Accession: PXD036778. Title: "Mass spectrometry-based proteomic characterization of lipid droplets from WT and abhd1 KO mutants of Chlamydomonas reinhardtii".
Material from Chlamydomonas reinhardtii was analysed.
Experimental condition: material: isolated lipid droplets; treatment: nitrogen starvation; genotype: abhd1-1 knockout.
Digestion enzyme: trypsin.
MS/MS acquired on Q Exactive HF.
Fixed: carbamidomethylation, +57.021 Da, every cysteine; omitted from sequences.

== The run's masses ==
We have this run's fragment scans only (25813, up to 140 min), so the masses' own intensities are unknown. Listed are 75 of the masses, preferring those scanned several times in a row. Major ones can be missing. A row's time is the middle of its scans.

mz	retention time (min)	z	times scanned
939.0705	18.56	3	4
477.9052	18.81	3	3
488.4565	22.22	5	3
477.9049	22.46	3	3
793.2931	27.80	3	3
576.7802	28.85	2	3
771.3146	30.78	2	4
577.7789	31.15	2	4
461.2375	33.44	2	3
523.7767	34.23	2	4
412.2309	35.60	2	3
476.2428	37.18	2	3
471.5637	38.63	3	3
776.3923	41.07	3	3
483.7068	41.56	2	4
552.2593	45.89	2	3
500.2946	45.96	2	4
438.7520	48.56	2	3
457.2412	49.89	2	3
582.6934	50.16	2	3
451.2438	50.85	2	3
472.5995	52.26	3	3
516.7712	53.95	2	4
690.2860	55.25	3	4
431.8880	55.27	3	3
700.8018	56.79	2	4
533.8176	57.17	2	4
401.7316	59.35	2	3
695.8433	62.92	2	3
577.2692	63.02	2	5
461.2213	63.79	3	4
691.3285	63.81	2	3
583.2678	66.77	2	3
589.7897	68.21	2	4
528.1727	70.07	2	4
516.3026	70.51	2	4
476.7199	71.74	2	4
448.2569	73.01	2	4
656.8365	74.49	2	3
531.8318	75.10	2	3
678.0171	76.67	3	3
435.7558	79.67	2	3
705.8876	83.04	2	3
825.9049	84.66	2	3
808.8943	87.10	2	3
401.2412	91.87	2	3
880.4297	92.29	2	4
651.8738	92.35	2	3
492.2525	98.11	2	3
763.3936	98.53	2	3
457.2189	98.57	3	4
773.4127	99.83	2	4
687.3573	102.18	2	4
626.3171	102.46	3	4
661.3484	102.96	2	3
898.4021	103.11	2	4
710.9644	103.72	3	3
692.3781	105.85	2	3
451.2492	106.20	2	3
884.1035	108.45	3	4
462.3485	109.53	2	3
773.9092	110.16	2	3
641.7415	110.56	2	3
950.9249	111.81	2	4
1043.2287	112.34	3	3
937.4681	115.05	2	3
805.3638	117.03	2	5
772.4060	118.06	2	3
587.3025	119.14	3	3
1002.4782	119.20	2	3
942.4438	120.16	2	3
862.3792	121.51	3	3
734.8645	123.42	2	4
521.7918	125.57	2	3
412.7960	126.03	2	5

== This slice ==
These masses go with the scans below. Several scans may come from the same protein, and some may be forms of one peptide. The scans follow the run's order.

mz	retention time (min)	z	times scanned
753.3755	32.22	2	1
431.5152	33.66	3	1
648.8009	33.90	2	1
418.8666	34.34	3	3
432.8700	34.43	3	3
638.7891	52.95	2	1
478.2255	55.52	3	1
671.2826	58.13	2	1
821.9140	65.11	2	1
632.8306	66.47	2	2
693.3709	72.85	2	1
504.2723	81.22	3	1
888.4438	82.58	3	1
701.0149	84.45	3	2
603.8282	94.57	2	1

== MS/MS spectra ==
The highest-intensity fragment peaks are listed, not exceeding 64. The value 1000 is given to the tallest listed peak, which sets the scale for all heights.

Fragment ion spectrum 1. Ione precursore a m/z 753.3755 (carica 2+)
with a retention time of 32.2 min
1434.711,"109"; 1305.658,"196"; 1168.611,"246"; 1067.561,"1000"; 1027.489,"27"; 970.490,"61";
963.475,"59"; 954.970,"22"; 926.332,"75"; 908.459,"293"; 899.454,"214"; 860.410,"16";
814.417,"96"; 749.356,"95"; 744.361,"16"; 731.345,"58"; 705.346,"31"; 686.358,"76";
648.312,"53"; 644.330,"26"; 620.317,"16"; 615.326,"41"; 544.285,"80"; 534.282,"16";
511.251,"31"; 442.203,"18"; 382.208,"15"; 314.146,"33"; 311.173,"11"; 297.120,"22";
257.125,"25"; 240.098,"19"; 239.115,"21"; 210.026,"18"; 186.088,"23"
Best match: AEHTPGVQAAPTGNR
Posterior probability: 99%
Protein: Uncharacterized protein (CHLRE_06g278102v5, A0A2K3DNW4)
Explained peaks:
1434.711,"109" (y14); 1305.658,"196" (y13); 1168.611,"246" (y12); 1067.561,"1000" (y11); 1027.489,"27" (none); 970.490,"61" (none);
963.475,"59" (none); 954.970,"22" (none); 926.332,"75" (none); 908.459,"293" (none); 899.454,"214" (none); 860.410,"16" (none);
814.417,"96" (y8); 749.356,"95" (none); 744.361,"16" (none); 731.345,"58" (none); 705.346,"31" (none); 686.358,"76" (y7);
648.312,"53" (none); 644.330,"26" (y13-H2O²⁺); 620.317,"16" (none); 615.326,"41" (y6); 544.285,"80" (y5); 534.282,"16" (y11²⁺);
511.251,"31" (none); 442.203,"18" (none); 382.208,"15" (int PGVQ); 314.146,"33" (none); 311.173,"11" (none); 297.120,"22" (none);
257.125,"25" (none); 240.098,"19" (none); 239.115,"21" (int HT); 210.026,"18" (none); 186.088,"23" (none)

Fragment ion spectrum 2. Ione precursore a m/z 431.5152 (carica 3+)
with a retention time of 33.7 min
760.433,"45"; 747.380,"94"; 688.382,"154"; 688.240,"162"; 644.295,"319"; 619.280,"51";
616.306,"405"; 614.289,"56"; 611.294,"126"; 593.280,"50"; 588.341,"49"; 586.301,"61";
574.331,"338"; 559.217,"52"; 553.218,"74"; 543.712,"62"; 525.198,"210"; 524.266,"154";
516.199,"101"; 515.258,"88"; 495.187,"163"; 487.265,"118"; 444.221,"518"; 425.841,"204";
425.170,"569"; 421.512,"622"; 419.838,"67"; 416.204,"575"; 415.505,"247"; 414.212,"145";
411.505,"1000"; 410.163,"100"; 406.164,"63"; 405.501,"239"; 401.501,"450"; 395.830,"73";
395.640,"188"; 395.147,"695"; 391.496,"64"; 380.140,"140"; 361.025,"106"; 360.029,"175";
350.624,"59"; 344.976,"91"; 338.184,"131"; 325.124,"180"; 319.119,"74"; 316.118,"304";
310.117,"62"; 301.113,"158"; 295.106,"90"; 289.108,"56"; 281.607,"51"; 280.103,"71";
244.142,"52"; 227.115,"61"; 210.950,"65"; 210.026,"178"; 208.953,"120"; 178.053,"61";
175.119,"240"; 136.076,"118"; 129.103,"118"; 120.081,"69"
Best match: SRAEAESWYR with a calcium ion in place of two protons (+37.947 Da); the site is not settled
Posterior probability: 90%
Explained peaks:
760.433,"45" (none); 747.380,"94" (none); 688.382,"154" (none); 688.240,"162" (none); 644.295,"319" (none); 619.280,"51" (none);
616.306,"405" (none); 614.289,"56" (none); 611.294,"126" (y4); 593.280,"50" (y4-H2O); 588.341,"49" (none); 586.301,"61" (none);
574.331,"338" (none); 559.217,"52" (none); 553.218,"74" (none); 543.712,"62" (none); 525.198,"210" (y8²⁺); 524.266,"154" (y3);
516.199,"101" (y8-H2O²⁺); 515.258,"88" (b5); 495.187,"163" (none); 487.265,"118" (a5); 444.221,"518" (b4); 425.841,"204" (prec-NH3³⁺);
425.170,"569" (y6²⁺); 421.512,"622" (none); 419.838,"67" (none); 416.204,"575" (none); 415.505,"247" (none); 414.212,"145" (none);
411.505,"1000" (none); 410.163,"100" (none); 406.164,"63" (none); 405.501,"239" (none); 401.501,"450" (none); 395.830,"73" (none);
395.640,"188" (none); 395.147,"695" (none); 391.496,"64" (none); 380.140,"140" (none); 361.025,"106" (none); 360.029,"175" (none);
350.624,"59" (none); 344.976,"91" (none); 338.184,"131" (y2); 325.124,"180" (none); 319.119,"74" (none); 316.118,"304" (none);
310.117,"62" (none); 301.113,"158" (none); 295.106,"90" (none); 289.108,"56" (none); 281.607,"51" (none); 280.103,"71" (none);
244.142,"52" (b2); 227.115,"61" (b2-NH3); 210.950,"65" (none); 210.026,"178" (none); 208.953,"120" (none); 178.053,"61" (none);
175.119,"240" (y1); 136.076,"118" (immonium Y); 129.103,"118" (none); 120.081,"69" (none)

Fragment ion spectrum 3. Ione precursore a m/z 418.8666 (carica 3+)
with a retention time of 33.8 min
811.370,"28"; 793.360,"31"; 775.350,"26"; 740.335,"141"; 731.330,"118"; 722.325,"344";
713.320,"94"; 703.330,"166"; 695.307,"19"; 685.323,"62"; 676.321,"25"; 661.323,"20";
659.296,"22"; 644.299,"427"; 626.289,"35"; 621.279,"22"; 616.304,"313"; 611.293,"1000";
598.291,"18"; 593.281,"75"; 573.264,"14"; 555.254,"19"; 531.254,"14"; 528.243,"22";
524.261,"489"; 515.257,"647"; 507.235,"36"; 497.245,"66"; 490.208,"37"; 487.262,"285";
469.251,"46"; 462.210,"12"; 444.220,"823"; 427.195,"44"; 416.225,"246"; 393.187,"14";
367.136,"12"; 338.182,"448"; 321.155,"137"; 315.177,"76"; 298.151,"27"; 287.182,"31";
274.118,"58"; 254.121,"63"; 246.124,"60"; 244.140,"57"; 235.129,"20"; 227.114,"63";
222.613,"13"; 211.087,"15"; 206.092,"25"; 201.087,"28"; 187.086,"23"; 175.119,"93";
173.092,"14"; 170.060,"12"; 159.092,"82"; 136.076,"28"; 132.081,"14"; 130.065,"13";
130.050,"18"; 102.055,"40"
Relative to scan 2, the neutral mass is about 37.95 Da lighter. The peaks in common include scan 2's b2, b4, b5, y1, y2, y3 and y4.
Best match: SRAEAESWYR
Posterior probability: 99%
Explained peaks:
811.370,"28" (y6); 793.360,"31" (y6-H2O); 775.350,"26" (none); 740.335,"141" (y5); 731.330,"118" (b7); 722.325,"344" (y5-H2O);
713.320,"94" (b7-H2O); 703.330,"166" (none); 695.307,"19" (none); 685.323,"62" (none); 676.321,"25" (none); 661.323,"20" (none);
659.296,"22" (none); 644.299,"427" (b6); 626.289,"35" (b6-H2O); 621.279,"22" (none); 616.304,"313" (a6); 611.293,"1000" (y4);
598.291,"18" (none); 593.281,"75" (y4-H2O); 573.264,"14" (none); 555.254,"19" (none); 531.254,"14" (none); 528.243,"22" (none);
524.261,"489" (y3); 515.257,"647" (b5); 507.235,"36" (y3-NH3); 497.245,"66" (b5-H2O); 490.208,"37" (none); 487.262,"285" (a5);
469.251,"46" (none); 462.210,"12" (none); 444.220,"823" (b4); 427.195,"44" (b4-NH3); 416.225,"246" (a4); 393.187,"14" (none);
367.136,"12" (none); 338.182,"448" (y2); 321.155,"137" (y2-NH3); 315.177,"76" (b3); 298.151,"27" (b3-NH3); 287.182,"31" (a3);
274.118,"58" (int SW); 254.121,"63" (y3-NH3²⁺); 246.124,"60" (int SW-CO); 244.140,"57" (b2); 235.129,"20" (none); 227.114,"63" (b2-NH3);
222.613,"13" (b4²⁺); 211.087,"15" (none); 206.092,"25" (none); 201.087,"28" (int AE); 187.086,"23" (none); 175.119,"93" (y1);
173.092,"14" (int AE-CO); 170.060,"12" (none); 159.092,"82" (immonium W); 136.076,"28" (immonium Y); 132.081,"14" (none); 130.065,"13" (none);
130.050,"18" (none); 102.055,"40" (immonium E)

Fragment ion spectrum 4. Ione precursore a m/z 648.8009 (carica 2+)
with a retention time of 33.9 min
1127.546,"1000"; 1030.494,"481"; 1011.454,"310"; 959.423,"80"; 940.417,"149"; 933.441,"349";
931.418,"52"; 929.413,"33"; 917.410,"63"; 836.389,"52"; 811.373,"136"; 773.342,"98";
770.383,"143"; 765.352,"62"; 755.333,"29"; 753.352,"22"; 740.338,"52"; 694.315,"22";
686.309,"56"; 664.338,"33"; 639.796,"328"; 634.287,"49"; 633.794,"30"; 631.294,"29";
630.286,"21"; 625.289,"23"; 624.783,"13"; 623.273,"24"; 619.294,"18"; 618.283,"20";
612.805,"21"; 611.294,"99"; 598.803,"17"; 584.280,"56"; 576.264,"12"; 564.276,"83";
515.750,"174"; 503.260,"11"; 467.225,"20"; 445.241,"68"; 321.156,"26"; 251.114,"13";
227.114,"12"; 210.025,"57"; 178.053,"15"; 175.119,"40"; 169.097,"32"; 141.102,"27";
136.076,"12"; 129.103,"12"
Compared with scan 3, this peptide measures about 42.01 Da heavier. The peaks in common include scan 3's y1, y4, y5 and y6. Shifted by that mass: scan 3's b6 to 686.309, b7 to 773.342.
Best match: (ac)-SRAEAESWYR
Posterior probability: 85%
Competing matches: another sequence or form (confidence 15%)
Explained peaks:
1127.546,"1000" (none); 1030.494,"481" (none); 1011.454,"310" (y8); 959.423,"80" (b8); 940.417,"149" (y7); 933.441,"349" (none);
931.418,"52" (none); 929.413,"33" (none); 917.410,"63" (none); 836.389,"52" (none); 811.373,"136" (y6); 773.342,"98" (b7);
770.383,"143" (none); 765.352,"62" (none); 755.333,"29" (b7-H2O); 753.352,"22" (none); 740.338,"52" (y5); 694.315,"22" (none);
686.309,"56" (b6); 664.338,"33" (none); 639.796,"328" (prec-H2O²⁺); 634.287,"49" (none); 633.794,"30" (none); 631.294,"29" (none);
630.286,"21" (none); 625.289,"23" (none); 624.783,"13" (none); 623.273,"24" (none); 619.294,"18" (none); 618.283,"20" (none);
612.805,"21" (none); 611.294,"99" (y4); 598.803,"17" (none); 584.280,"56" (y9²⁺); 576.264,"12" (none); 564.276,"83" (none);
515.750,"174" (none); 503.260,"11" (none); 467.225,"20" (none); 445.241,"68" (none); 321.156,"26" (y2-NH3); 251.114,"13" (none);
227.114,"12" (none); 210.025,"57" (none); 178.053,"15" (none); 175.119,"40" (y1); 169.097,"32" (none); 141.102,"27" (none);
136.076,"12" (immonium Y); 129.103,"12" (none)

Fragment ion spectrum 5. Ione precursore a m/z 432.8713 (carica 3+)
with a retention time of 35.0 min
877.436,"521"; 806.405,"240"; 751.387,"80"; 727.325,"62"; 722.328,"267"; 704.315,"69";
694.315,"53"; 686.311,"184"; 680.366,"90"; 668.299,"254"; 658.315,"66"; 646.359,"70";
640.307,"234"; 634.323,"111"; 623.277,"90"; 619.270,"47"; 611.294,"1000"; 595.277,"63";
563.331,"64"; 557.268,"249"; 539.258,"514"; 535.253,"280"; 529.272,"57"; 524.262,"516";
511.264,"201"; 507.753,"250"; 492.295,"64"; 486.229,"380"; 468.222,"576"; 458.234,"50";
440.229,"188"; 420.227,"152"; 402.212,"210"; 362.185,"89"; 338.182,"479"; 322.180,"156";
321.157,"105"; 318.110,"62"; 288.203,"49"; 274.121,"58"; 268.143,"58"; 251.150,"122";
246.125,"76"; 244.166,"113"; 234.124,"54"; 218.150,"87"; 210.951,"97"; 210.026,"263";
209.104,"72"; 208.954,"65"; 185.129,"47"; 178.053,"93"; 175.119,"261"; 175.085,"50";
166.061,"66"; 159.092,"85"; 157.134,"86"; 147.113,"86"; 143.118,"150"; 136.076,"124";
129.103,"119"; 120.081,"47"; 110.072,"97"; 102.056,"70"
The same neutral mass as scan 4, in a different charge state. Recurring here: that scan's b6, y1 and y4.
Best match: (ac)-SRAEAESWYR
Posterior probability: 85%
Competing matches: another sequence or form (confidence 15%)
Explained peaks:
877.436,"521" (none); 806.405,"240" (none); 751.387,"80" (none); 727.325,"62" (none); 722.328,"267" (y5-H2O); 704.315,"69" (none);
694.315,"53" (none); 686.311,"184" (b6); 680.366,"90" (none); 668.299,"254" (b6-H2O); 658.315,"66" (a6); 646.359,"70" (none);
640.307,"234" (none); 634.323,"111" (none); 623.277,"90" (none); 619.270,"47" (none); 611.294,"1000" (y4); 595.277,"63" (none);
563.331,"64" (none); 557.268,"249" (b5); 539.258,"514" (b5-H2O); 535.253,"280" (none); 529.272,"57" (a5); 524.262,"516" (y3);
511.264,"201" (none); 507.753,"250" (none); 492.295,"64" (none); 486.229,"380" (b4); 468.222,"576" (b4-H2O); 458.234,"50" (a4);
440.229,"188" (none); 420.227,"152" (none); 402.212,"210" (none); 362.185,"89" (none); 338.182,"479" (y2); 322.180,"156" (none);
321.157,"105" (y2-NH3); 318.110,"62" (none); 288.203,"49" (none); 274.121,"58" (int SW); 268.143,"58" (b2-H2O); 251.150,"122" (none);
246.125,"76" (int SW-CO); 244.166,"113" (none); 234.124,"54" (none); 218.150,"87" (none); 210.951,"97" (none); 210.026,"263" (none);
209.104,"72" (none); 208.954,"65" (none); 185.129,"47" (none); 178.053,"93" (none); 175.119,"261" (y1); 175.085,"50" (none);
166.061,"66" (none); 159.092,"85" (immonium W); 157.134,"86" (none); 147.113,"86" (none); 143.118,"150" (none); 136.076,"124" (immonium Y);
129.103,"119" (none); 120.081,"47" (none); 110.072,"97" (none); 102.056,"70" (a1)

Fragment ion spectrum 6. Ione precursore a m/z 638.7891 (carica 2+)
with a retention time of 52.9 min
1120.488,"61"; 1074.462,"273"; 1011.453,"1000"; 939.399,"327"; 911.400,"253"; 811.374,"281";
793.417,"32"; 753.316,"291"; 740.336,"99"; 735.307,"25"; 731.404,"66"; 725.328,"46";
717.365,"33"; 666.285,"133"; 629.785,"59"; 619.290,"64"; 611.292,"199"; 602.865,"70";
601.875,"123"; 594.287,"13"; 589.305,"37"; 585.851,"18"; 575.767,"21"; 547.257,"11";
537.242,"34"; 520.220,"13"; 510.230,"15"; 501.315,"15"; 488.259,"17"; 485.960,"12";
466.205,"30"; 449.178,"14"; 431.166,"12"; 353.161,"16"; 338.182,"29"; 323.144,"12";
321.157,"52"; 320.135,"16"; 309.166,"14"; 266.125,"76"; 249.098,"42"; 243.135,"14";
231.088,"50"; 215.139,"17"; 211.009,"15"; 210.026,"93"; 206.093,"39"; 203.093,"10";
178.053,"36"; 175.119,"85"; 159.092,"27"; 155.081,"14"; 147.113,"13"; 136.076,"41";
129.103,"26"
Best match: not identified

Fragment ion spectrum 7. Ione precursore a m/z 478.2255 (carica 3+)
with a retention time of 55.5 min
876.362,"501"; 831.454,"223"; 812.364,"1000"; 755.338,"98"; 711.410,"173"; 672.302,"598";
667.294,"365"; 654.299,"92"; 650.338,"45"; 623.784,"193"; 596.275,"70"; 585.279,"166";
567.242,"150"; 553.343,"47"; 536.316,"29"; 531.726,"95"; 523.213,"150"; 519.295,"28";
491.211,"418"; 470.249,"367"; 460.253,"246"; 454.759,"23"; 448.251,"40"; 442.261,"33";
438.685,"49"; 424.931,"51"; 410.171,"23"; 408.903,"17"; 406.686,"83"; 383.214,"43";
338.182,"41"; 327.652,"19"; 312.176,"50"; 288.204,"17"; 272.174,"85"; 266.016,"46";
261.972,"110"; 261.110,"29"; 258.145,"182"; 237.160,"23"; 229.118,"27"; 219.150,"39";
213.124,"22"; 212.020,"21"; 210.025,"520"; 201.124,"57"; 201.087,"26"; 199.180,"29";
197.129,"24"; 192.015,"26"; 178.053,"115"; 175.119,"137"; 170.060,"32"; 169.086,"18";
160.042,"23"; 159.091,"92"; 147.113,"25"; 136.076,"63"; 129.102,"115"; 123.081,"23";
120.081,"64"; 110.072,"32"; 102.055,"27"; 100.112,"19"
Best match: SGLLWGM(ox)SDSAHR
Posterior probability: 99%
Protein: NADH:ubiquinone oxidoreductase 20,9 kD-like subunit (CHLRE_06g267200v5, Q6UP28)
Explained peaks:
876.362,"501" (y8); 831.454,"223" (none); 812.364,"1000" (y8-CH4SO); 755.338,"98" (y7-CH4SO); 711.410,"173" (none); 672.302,"598" (y6);
667.294,"365" (none); 654.299,"92" (y6-H2O); 650.338,"45" (none); 623.784,"193" (none); 596.275,"70" (none); 585.279,"166" (y5);
567.242,"150" (none); 553.343,"47" (none); 536.316,"29" (none); 531.726,"95" (y9²⁺); 523.213,"150" (y9-NH3²⁺); 519.295,"28" (none);
491.211,"418" (none); 470.249,"367" (y4); 460.253,"246" (none); 454.759,"23" (none); 448.251,"40" (none); 442.261,"33" (none);
438.685,"49" (y8²⁺); 424.931,"51" (none); 410.171,"23" (y7²⁺); 408.903,"17" (none); 406.686,"83" (y8-CH4SO²⁺); 383.214,"43" (y3);
338.182,"41" (none); 327.652,"19" (y6-H2O²⁺); 312.176,"50" (y2); 288.204,"17" (none); 272.174,"85" (none); 266.016,"46" (none);
261.972,"110" (none); 261.110,"29" (none); 258.145,"182" (b3); 237.160,"23" (none); 229.118,"27" (none); 219.150,"39" (none);
213.124,"22" (none); 212.020,"21" (none); 210.025,"520" (none); 201.124,"57" (none); 201.087,"26" (none); 199.180,"29" (none);
197.129,"24" (none); 192.015,"26" (none); 178.053,"115" (none); 175.119,"137" (y1); 170.060,"32" (none); 169.086,"18" (none);
160.042,"23" (none); 159.091,"92" (immonium W); 147.113,"25" (none); 136.076,"63" (none); 129.102,"115" (none); 123.081,"23" (none);
120.081,"64" (none); 110.072,"32" (immonium H); 102.055,"27" (none); 100.112,"19" (none)

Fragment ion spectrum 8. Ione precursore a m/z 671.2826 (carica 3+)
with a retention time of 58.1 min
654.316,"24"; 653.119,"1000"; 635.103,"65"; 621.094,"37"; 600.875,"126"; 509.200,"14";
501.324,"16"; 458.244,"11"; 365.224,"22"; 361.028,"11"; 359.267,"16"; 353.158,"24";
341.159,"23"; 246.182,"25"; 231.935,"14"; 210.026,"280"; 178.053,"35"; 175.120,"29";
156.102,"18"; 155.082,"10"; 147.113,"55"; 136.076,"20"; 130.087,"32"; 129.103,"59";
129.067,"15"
Best match: none found

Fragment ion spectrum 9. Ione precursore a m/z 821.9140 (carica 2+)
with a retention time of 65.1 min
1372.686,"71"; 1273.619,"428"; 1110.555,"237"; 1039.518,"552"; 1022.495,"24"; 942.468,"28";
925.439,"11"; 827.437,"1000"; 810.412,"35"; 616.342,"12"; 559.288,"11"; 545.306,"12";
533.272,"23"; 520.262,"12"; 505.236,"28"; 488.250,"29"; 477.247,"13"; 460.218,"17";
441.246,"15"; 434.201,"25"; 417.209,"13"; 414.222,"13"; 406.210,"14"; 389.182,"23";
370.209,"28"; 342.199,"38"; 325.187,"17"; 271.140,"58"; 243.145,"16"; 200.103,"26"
Best match: GAAAVYAPDPNAGALER
Posterior probability: 99%
Protein: Uncharacterized protein (CHLRE_06g278102v5, A0A2K3DNW4)
Explained peaks:
1372.686,"71" (y13); 1273.619,"428" (y12); 1110.555,"237" (y11); 1039.518,"552" (y10); 1022.495,"24" (y10-NH3); 942.468,"28" (y9);
925.439,"11" (y9-NH3); 827.437,"1000" (y8); 810.412,"35" (y8-NH3); 616.342,"12" (y6); 559.288,"11" (none); 545.306,"12" (y5);
533.272,"23" (b6); 520.262,"12" (y10²⁺); 505.236,"28" (none); 488.250,"29" (none); 477.247,"13" (none); 460.218,"17" (none);
441.246,"15" (none); 434.201,"25" (none); 417.209,"13" (none); 414.222,"13" (y8²⁺); 406.210,"14" (none); 389.182,"23" (none);
370.209,"28" (b5); 342.199,"38" (none); 325.187,"17" (none); 271.140,"58" (b4); 243.145,"16" (a4); 200.103,"26" (b3)

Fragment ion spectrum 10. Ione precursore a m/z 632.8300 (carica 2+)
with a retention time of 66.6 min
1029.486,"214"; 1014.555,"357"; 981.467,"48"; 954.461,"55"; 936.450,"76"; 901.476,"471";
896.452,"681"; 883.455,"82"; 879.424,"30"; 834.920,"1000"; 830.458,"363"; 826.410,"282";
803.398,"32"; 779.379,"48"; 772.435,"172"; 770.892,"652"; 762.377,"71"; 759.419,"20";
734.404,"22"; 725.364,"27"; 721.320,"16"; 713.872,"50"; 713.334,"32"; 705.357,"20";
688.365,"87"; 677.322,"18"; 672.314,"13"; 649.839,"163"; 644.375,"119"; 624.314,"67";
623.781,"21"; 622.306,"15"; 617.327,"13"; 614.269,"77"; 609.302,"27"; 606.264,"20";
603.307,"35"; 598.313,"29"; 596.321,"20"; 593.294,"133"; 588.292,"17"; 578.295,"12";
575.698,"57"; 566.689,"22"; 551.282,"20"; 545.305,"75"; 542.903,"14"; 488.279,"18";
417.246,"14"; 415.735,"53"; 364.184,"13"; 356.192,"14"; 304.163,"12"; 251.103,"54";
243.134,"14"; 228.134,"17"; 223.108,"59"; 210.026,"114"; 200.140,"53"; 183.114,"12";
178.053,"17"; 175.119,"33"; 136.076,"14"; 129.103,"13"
Best match: SYIEQVQLER
Posterior probability: 99%
Protein: CYTH domain-containing protein (CHLRE_13g590300v5, A0A2K3D121)
Explained peaks:
1029.486,"214" (none); 1014.555,"357" (y8); 981.467,"48" (none); 954.461,"55" (none); 936.450,"76" (none); 901.476,"471" (y7);
896.452,"681" (none); 883.455,"82" (none); 879.424,"30" (none); 834.920,"1000" (none); 830.458,"363" (none); 826.410,"282" (none);
803.398,"32" (none); 779.379,"48" (none); 772.435,"172" (y6); 770.892,"652" (none); 762.377,"71" (none); 759.419,"20" (none);
734.404,"22" (none); 725.364,"27" (none); 721.320,"16" (none); 713.872,"50" (none); 713.334,"32" (none); 705.357,"20" (none);
688.365,"87" (none); 677.322,"18" (none); 672.314,"13" (none); 649.839,"163" (none); 644.375,"119" (y5); 624.314,"67" (prec-NH3²⁺);
623.781,"21" (none); 622.306,"15" (none); 617.327,"13" (none); 614.269,"77" (none); 609.302,"27" (none); 606.264,"20" (none);
603.307,"35" (none); 598.313,"29" (none); 596.321,"20" (none); 593.294,"133" (none); 588.292,"17" (none); 578.295,"12" (none);
575.698,"57" (none); 566.689,"22" (none); 551.282,"20" (none); 545.305,"75" (y4); 542.903,"14" (none); 488.279,"18" (none);
417.246,"14" (y3); 415.735,"53" (none); 364.184,"13" (b3); 356.192,"14" (int QVQ); 304.163,"12" (y2); 251.103,"54" (b2);
243.134,"14" (none); 228.134,"17" (none); 223.108,"59" (a2); 210.026,"114" (none); 200.140,"53" (none); 183.114,"12" (none);
178.053,"17" (none); 175.119,"33" (y1); 136.076,"14" (immonium Y); 129.103,"13" (none)

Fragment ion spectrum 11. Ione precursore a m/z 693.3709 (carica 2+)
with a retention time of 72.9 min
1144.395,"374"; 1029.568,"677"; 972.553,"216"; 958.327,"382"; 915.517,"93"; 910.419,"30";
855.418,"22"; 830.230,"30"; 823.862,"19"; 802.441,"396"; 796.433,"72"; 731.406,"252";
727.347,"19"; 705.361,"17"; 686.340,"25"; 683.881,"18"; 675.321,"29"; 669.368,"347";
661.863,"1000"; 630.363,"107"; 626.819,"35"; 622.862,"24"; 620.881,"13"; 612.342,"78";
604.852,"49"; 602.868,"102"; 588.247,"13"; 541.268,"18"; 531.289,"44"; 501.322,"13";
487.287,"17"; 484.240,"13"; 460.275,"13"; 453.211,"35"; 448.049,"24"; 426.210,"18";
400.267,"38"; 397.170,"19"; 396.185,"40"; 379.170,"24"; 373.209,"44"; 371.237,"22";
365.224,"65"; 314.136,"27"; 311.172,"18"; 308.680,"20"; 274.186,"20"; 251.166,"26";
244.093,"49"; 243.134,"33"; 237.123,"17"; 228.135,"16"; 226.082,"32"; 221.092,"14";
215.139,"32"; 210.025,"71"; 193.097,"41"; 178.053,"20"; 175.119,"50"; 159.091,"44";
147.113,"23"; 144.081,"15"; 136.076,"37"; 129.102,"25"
Best match: ENLGGLATVQEVR
Posterior probability: 99%
Protein: Peptidase S49 domain-containing protein (CHLRE_06g267700v5, A0A2K3DN59)
Explained peaks:
1144.395,"374" (none); 1029.568,"677" (y10); 972.553,"216" (y9); 958.327,"382" (none); 915.517,"93" (y8); 910.419,"30" (none);
855.418,"22" (none); 830.230,"30" (none); 823.862,"19" (none); 802.441,"396" (y7); 796.433,"72" (none); 731.406,"252" (y6);
727.347,"19" (none); 705.361,"17" (none); 686.340,"25" (none); 683.881,"18" (none); 675.321,"29" (none); 669.368,"347" (none);
661.863,"1000" (none); 630.363,"107" (y5); 626.819,"35" (none); 622.862,"24" (none); 620.881,"13" (none); 612.342,"78" (y5-H2O);
604.852,"49" (none); 602.868,"102" (none); 588.247,"13" (none); 541.268,"18" (none); 531.289,"44" (y4); 501.322,"13" (none);
487.287,"17" (none); 484.240,"13" (none); 460.275,"13" (none); 453.211,"35" (b5-H2O); 448.049,"24" (none); 426.210,"18" (none);
400.267,"38" (none); 397.170,"19" (b4-NH3); 396.185,"40" (b4-H2O); 379.170,"24" (none); 373.209,"44" (none); 371.237,"22" (none);
365.224,"65" (none); 314.136,"27" (none); 311.172,"18" (none); 308.680,"20" (none); 274.186,"20" (y2); 251.166,"26" (none);
244.093,"49" (b2); 243.134,"33" (none); 237.123,"17" (none); 228.135,"16" (int LGG); 226.082,"32" (b2-H2O); 221.092,"14" (none);
215.139,"32" (none); 210.025,"71" (none); 193.097,"41" (none); 178.053,"20" (none); 175.119,"50" (y1); 159.091,"44" (none);
147.113,"23" (none); 144.081,"15" (none); 136.076,"37" (none); 129.102,"25" (none)

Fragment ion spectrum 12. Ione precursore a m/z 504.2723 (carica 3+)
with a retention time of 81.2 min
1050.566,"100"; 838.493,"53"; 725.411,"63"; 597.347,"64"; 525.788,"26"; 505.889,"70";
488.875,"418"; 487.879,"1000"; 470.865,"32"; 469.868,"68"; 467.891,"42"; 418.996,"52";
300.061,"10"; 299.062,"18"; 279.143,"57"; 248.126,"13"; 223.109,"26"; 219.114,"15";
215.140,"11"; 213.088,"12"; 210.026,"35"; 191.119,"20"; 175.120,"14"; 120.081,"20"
Best match: AFIEPDLQTAHLR
Posterior probability: 99%
Protein: CYTH domain-containing protein (CHLRE_13g590300v5, A0A2K3D121)
Explained peaks:
1050.566,"100" (y9); 838.493,"53" (y7); 725.411,"63" (y6); 597.347,"64" (y5); 525.788,"26" (y9²⁺); 505.889,"70" (none);
488.875,"418" (none); 487.879,"1000" (none); 470.865,"32" (none); 469.868,"68" (none); 467.891,"42" (none); 418.996,"52" (none);
300.061,"10" (none); 299.062,"18" (none); 279.143,"57" (none); 248.126,"13" (none); 223.109,"26" (none); 219.114,"15" (b2);
215.140,"11" (none); 213.088,"12" (none); 210.026,"35" (none); 191.119,"20" (a2); 175.120,"14" (y1); 120.081,"20" (immonium F)

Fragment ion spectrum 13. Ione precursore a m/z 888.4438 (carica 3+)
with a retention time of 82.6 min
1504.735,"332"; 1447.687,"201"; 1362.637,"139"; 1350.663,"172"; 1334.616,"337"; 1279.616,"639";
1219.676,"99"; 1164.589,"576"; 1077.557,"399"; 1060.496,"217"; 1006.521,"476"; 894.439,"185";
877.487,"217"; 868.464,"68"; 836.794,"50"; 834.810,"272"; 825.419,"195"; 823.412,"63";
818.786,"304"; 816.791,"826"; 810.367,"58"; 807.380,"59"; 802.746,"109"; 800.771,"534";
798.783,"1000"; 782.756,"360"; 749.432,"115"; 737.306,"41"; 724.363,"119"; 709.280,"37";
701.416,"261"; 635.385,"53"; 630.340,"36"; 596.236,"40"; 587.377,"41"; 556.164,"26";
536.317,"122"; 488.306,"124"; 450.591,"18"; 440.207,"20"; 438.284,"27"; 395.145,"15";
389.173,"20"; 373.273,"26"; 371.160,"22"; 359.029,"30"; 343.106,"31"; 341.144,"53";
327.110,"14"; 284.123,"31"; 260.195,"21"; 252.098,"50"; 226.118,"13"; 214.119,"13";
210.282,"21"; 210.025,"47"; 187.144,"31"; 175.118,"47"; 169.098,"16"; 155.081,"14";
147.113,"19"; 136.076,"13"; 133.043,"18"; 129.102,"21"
Best match: no confident match

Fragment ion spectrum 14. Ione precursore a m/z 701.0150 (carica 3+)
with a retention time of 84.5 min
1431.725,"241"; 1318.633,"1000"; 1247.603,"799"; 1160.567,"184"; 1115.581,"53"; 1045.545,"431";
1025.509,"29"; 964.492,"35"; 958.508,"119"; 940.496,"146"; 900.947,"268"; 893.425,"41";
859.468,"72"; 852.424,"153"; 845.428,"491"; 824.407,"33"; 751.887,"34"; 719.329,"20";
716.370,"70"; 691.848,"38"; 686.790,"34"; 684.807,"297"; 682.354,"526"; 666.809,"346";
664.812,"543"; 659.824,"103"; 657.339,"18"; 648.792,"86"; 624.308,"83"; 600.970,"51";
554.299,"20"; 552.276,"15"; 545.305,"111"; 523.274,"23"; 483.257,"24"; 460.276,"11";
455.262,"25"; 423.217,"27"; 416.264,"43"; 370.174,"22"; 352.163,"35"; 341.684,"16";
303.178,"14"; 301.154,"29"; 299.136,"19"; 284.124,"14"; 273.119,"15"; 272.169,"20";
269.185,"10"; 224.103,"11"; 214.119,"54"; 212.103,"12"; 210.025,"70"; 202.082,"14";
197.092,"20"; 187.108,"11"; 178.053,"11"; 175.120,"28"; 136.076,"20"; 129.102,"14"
Best match: VNSPGGSALASDSIYHELQR
Posterior probability: 99%
Protein: Peptidase S49 domain-containing protein (CHLRE_06g267700v5, A0A2K3DN59)
Explained peaks:
1431.725,"241" (y12); 1318.633,"1000" (y11); 1247.603,"799" (y10); 1160.567,"184" (y9); 1115.581,"53" (none); 1045.545,"431" (y8);
1025.509,"29" (none); 964.492,"35" (none); 958.508,"119" (y7); 940.496,"146" (y7-H2O); 900.947,"268" (y17²⁺); 893.425,"41" (none);
859.468,"72" (none); 852.424,"153" (y16²⁺); 845.428,"491" (y6); 824.407,"33" (none); 751.887,"34" (y13²⁺); 719.329,"20" (none);
716.370,"70" (y12²⁺); 691.848,"38" (none); 686.790,"34" (none); 684.807,"297" (none); 682.354,"526" (y5); 666.809,"346" (none);
664.812,"543" (none); 659.824,"103" (y11²⁺); 657.339,"18" (none); 648.792,"86" (none); 624.308,"83" (y10²⁺); 600.970,"51" (y17³⁺);
554.299,"20" (none); 552.276,"15" (none); 545.305,"111" (y4); 523.274,"23" (y8²⁺); 483.257,"24" (int PGGSAL); 460.276,"11" (none);
455.262,"25" (none); 423.217,"27" (y6²⁺); 416.264,"43" (y3); 370.174,"22" (int PGGSA); 352.163,"35" (none); 341.684,"16" (y5²⁺);
303.178,"14" (y2); 301.154,"29" (b3); 299.136,"19" (int NSP); 284.124,"14" (b3-NH3); 273.119,"15" (int GGSA); 272.169,"20" (none);
269.185,"10" (none); 224.103,"11" (none); 214.119,"54" (b2); 212.103,"12" (int PGG); 210.025,"70" (none); 202.082,"14" (int NS);
197.092,"20" (b2-NH3); 187.108,"11" (none); 178.053,"11" (none); 175.120,"28" (y1); 136.076,"20" (immonium Y); 129.102,"14" (none)

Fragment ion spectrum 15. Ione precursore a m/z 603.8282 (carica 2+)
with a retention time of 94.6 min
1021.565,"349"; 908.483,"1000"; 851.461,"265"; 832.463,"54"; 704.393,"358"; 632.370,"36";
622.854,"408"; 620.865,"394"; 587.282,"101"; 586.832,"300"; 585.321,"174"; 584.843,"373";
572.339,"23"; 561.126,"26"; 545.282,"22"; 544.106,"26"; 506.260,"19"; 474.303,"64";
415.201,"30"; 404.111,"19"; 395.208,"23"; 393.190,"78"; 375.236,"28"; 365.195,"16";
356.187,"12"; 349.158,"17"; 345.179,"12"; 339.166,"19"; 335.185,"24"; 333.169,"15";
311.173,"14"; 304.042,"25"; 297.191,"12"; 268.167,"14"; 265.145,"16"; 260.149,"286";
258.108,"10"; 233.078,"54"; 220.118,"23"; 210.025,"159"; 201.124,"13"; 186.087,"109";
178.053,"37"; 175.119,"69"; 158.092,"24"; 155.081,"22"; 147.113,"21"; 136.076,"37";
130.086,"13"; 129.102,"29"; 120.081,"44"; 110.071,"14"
Best match: ANLGFTEVLSR
Posterior probability: 99%
Protein: Low-CO2 inducible protein LCIA (LciA, Q75NZ3)
Explained peaks:
1021.565,"349" (y9); 908.483,"1000" (y8); 851.461,"265" (y7); 832.463,"54" (none); 704.393,"358" (y6); 632.370,"36" (none);
622.854,"408" (none); 620.865,"394" (none); 587.282,"101" (b6-NH3); 586.832,"300" (none); 585.321,"174" (none); 584.843,"373" (none);
572.339,"23" (none); 561.126,"26" (none); 545.282,"22" (none); 544.106,"26" (none); 506.260,"19" (none); 474.303,"64" (y4);
415.201,"30" (none); 404.111,"19" (none); 395.208,"23" (none); 393.190,"78" (none); 375.236,"28" (y3); 365.195,"16" (none);
356.187,"12" (none); 349.158,"17" (none); 345.179,"12" (none); 339.166,"19" (b4-NH3); 335.185,"24" (none); 333.169,"15" (none);
311.173,"14" (none); 304.042,"25" (none); 297.191,"12" (none); 268.167,"14" (none); 265.145,"16" (none); 260.149,"286" (none);
258.108,"10" (none); 233.078,"54" (none); 220.118,"23" (none); 210.025,"159" (none); 201.124,"13" (int LS); 186.087,"109" (b2);
178.053,"37" (none); 175.119,"69" (y1); 158.092,"24" (a2); 155.081,"22" (none); 147.113,"21" (none); 136.076,"37" (none);
130.086,"13" (none); 129.102,"29" (none); 120.081,"44" (immonium F); 110.071,"14" (none)

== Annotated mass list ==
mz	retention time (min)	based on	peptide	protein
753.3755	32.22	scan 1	AEHTPGVQAAPTGNR	Uncharacterized protein (A0A2K3DNW4)
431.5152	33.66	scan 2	SRAEAESWYR with a calcium ion in place of two protons (+37.947 Da) (unlocalised)	-
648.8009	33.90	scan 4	(ac)-SRAEAESWYR	-
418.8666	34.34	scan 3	SRAEAESWYR	-
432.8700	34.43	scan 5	(ac)-SRAEAESWYR	-
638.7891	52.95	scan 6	unknown	-
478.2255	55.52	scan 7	SGLLWGM(ox)SDSAHR	NADH:ubiquinone oxidoreductase 20,9 kD-like subunit (Q6UP28)
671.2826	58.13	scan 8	unknown	-
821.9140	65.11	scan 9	GAAAVYAPDPNAGALER	Uncharacterized protein (A0A2K3DNW4)
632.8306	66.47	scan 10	SYIEQVQLER	CYTH domain-containing protein (A0A2K3D121)
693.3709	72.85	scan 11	ENLGGLATVQEVR	Peptidase S49 domain-containing protein (A0A2K3DN59)
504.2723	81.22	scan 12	AFIEPDLQTAHLR	CYTH domain-containing protein (A0A2K3D121)
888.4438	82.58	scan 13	unknown	-
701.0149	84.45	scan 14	VNSPGGSALASDSIYHELQR	Peptidase S49 domain-containing protein (A0A2K3DN59)
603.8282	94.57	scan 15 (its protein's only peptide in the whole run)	ANLGFTEVLSR	LciA (rests on one peptide)

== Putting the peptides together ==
- Scans 1 and 9: 2 peptides of Uncharacterized protein (CHLRE_06g278102v5, A0A2K3DNW4). These scans cover residues 178-209 of its 317 residues.
- Scans 10 and 12: 2 peptides of CYTH domain-containing protein (CHLRE_13g590300v5, A0A2K3D121). These scans cover residues 232-244 and 445-454 of its 553 residues.
- Scans 11 and 14: 2 peptides of Peptidase S49 domain-containing protein (CHLRE_06g267700v5, A0A2K3DN59). These scans cover residues 127-139 and 466-485 of its 752 residues.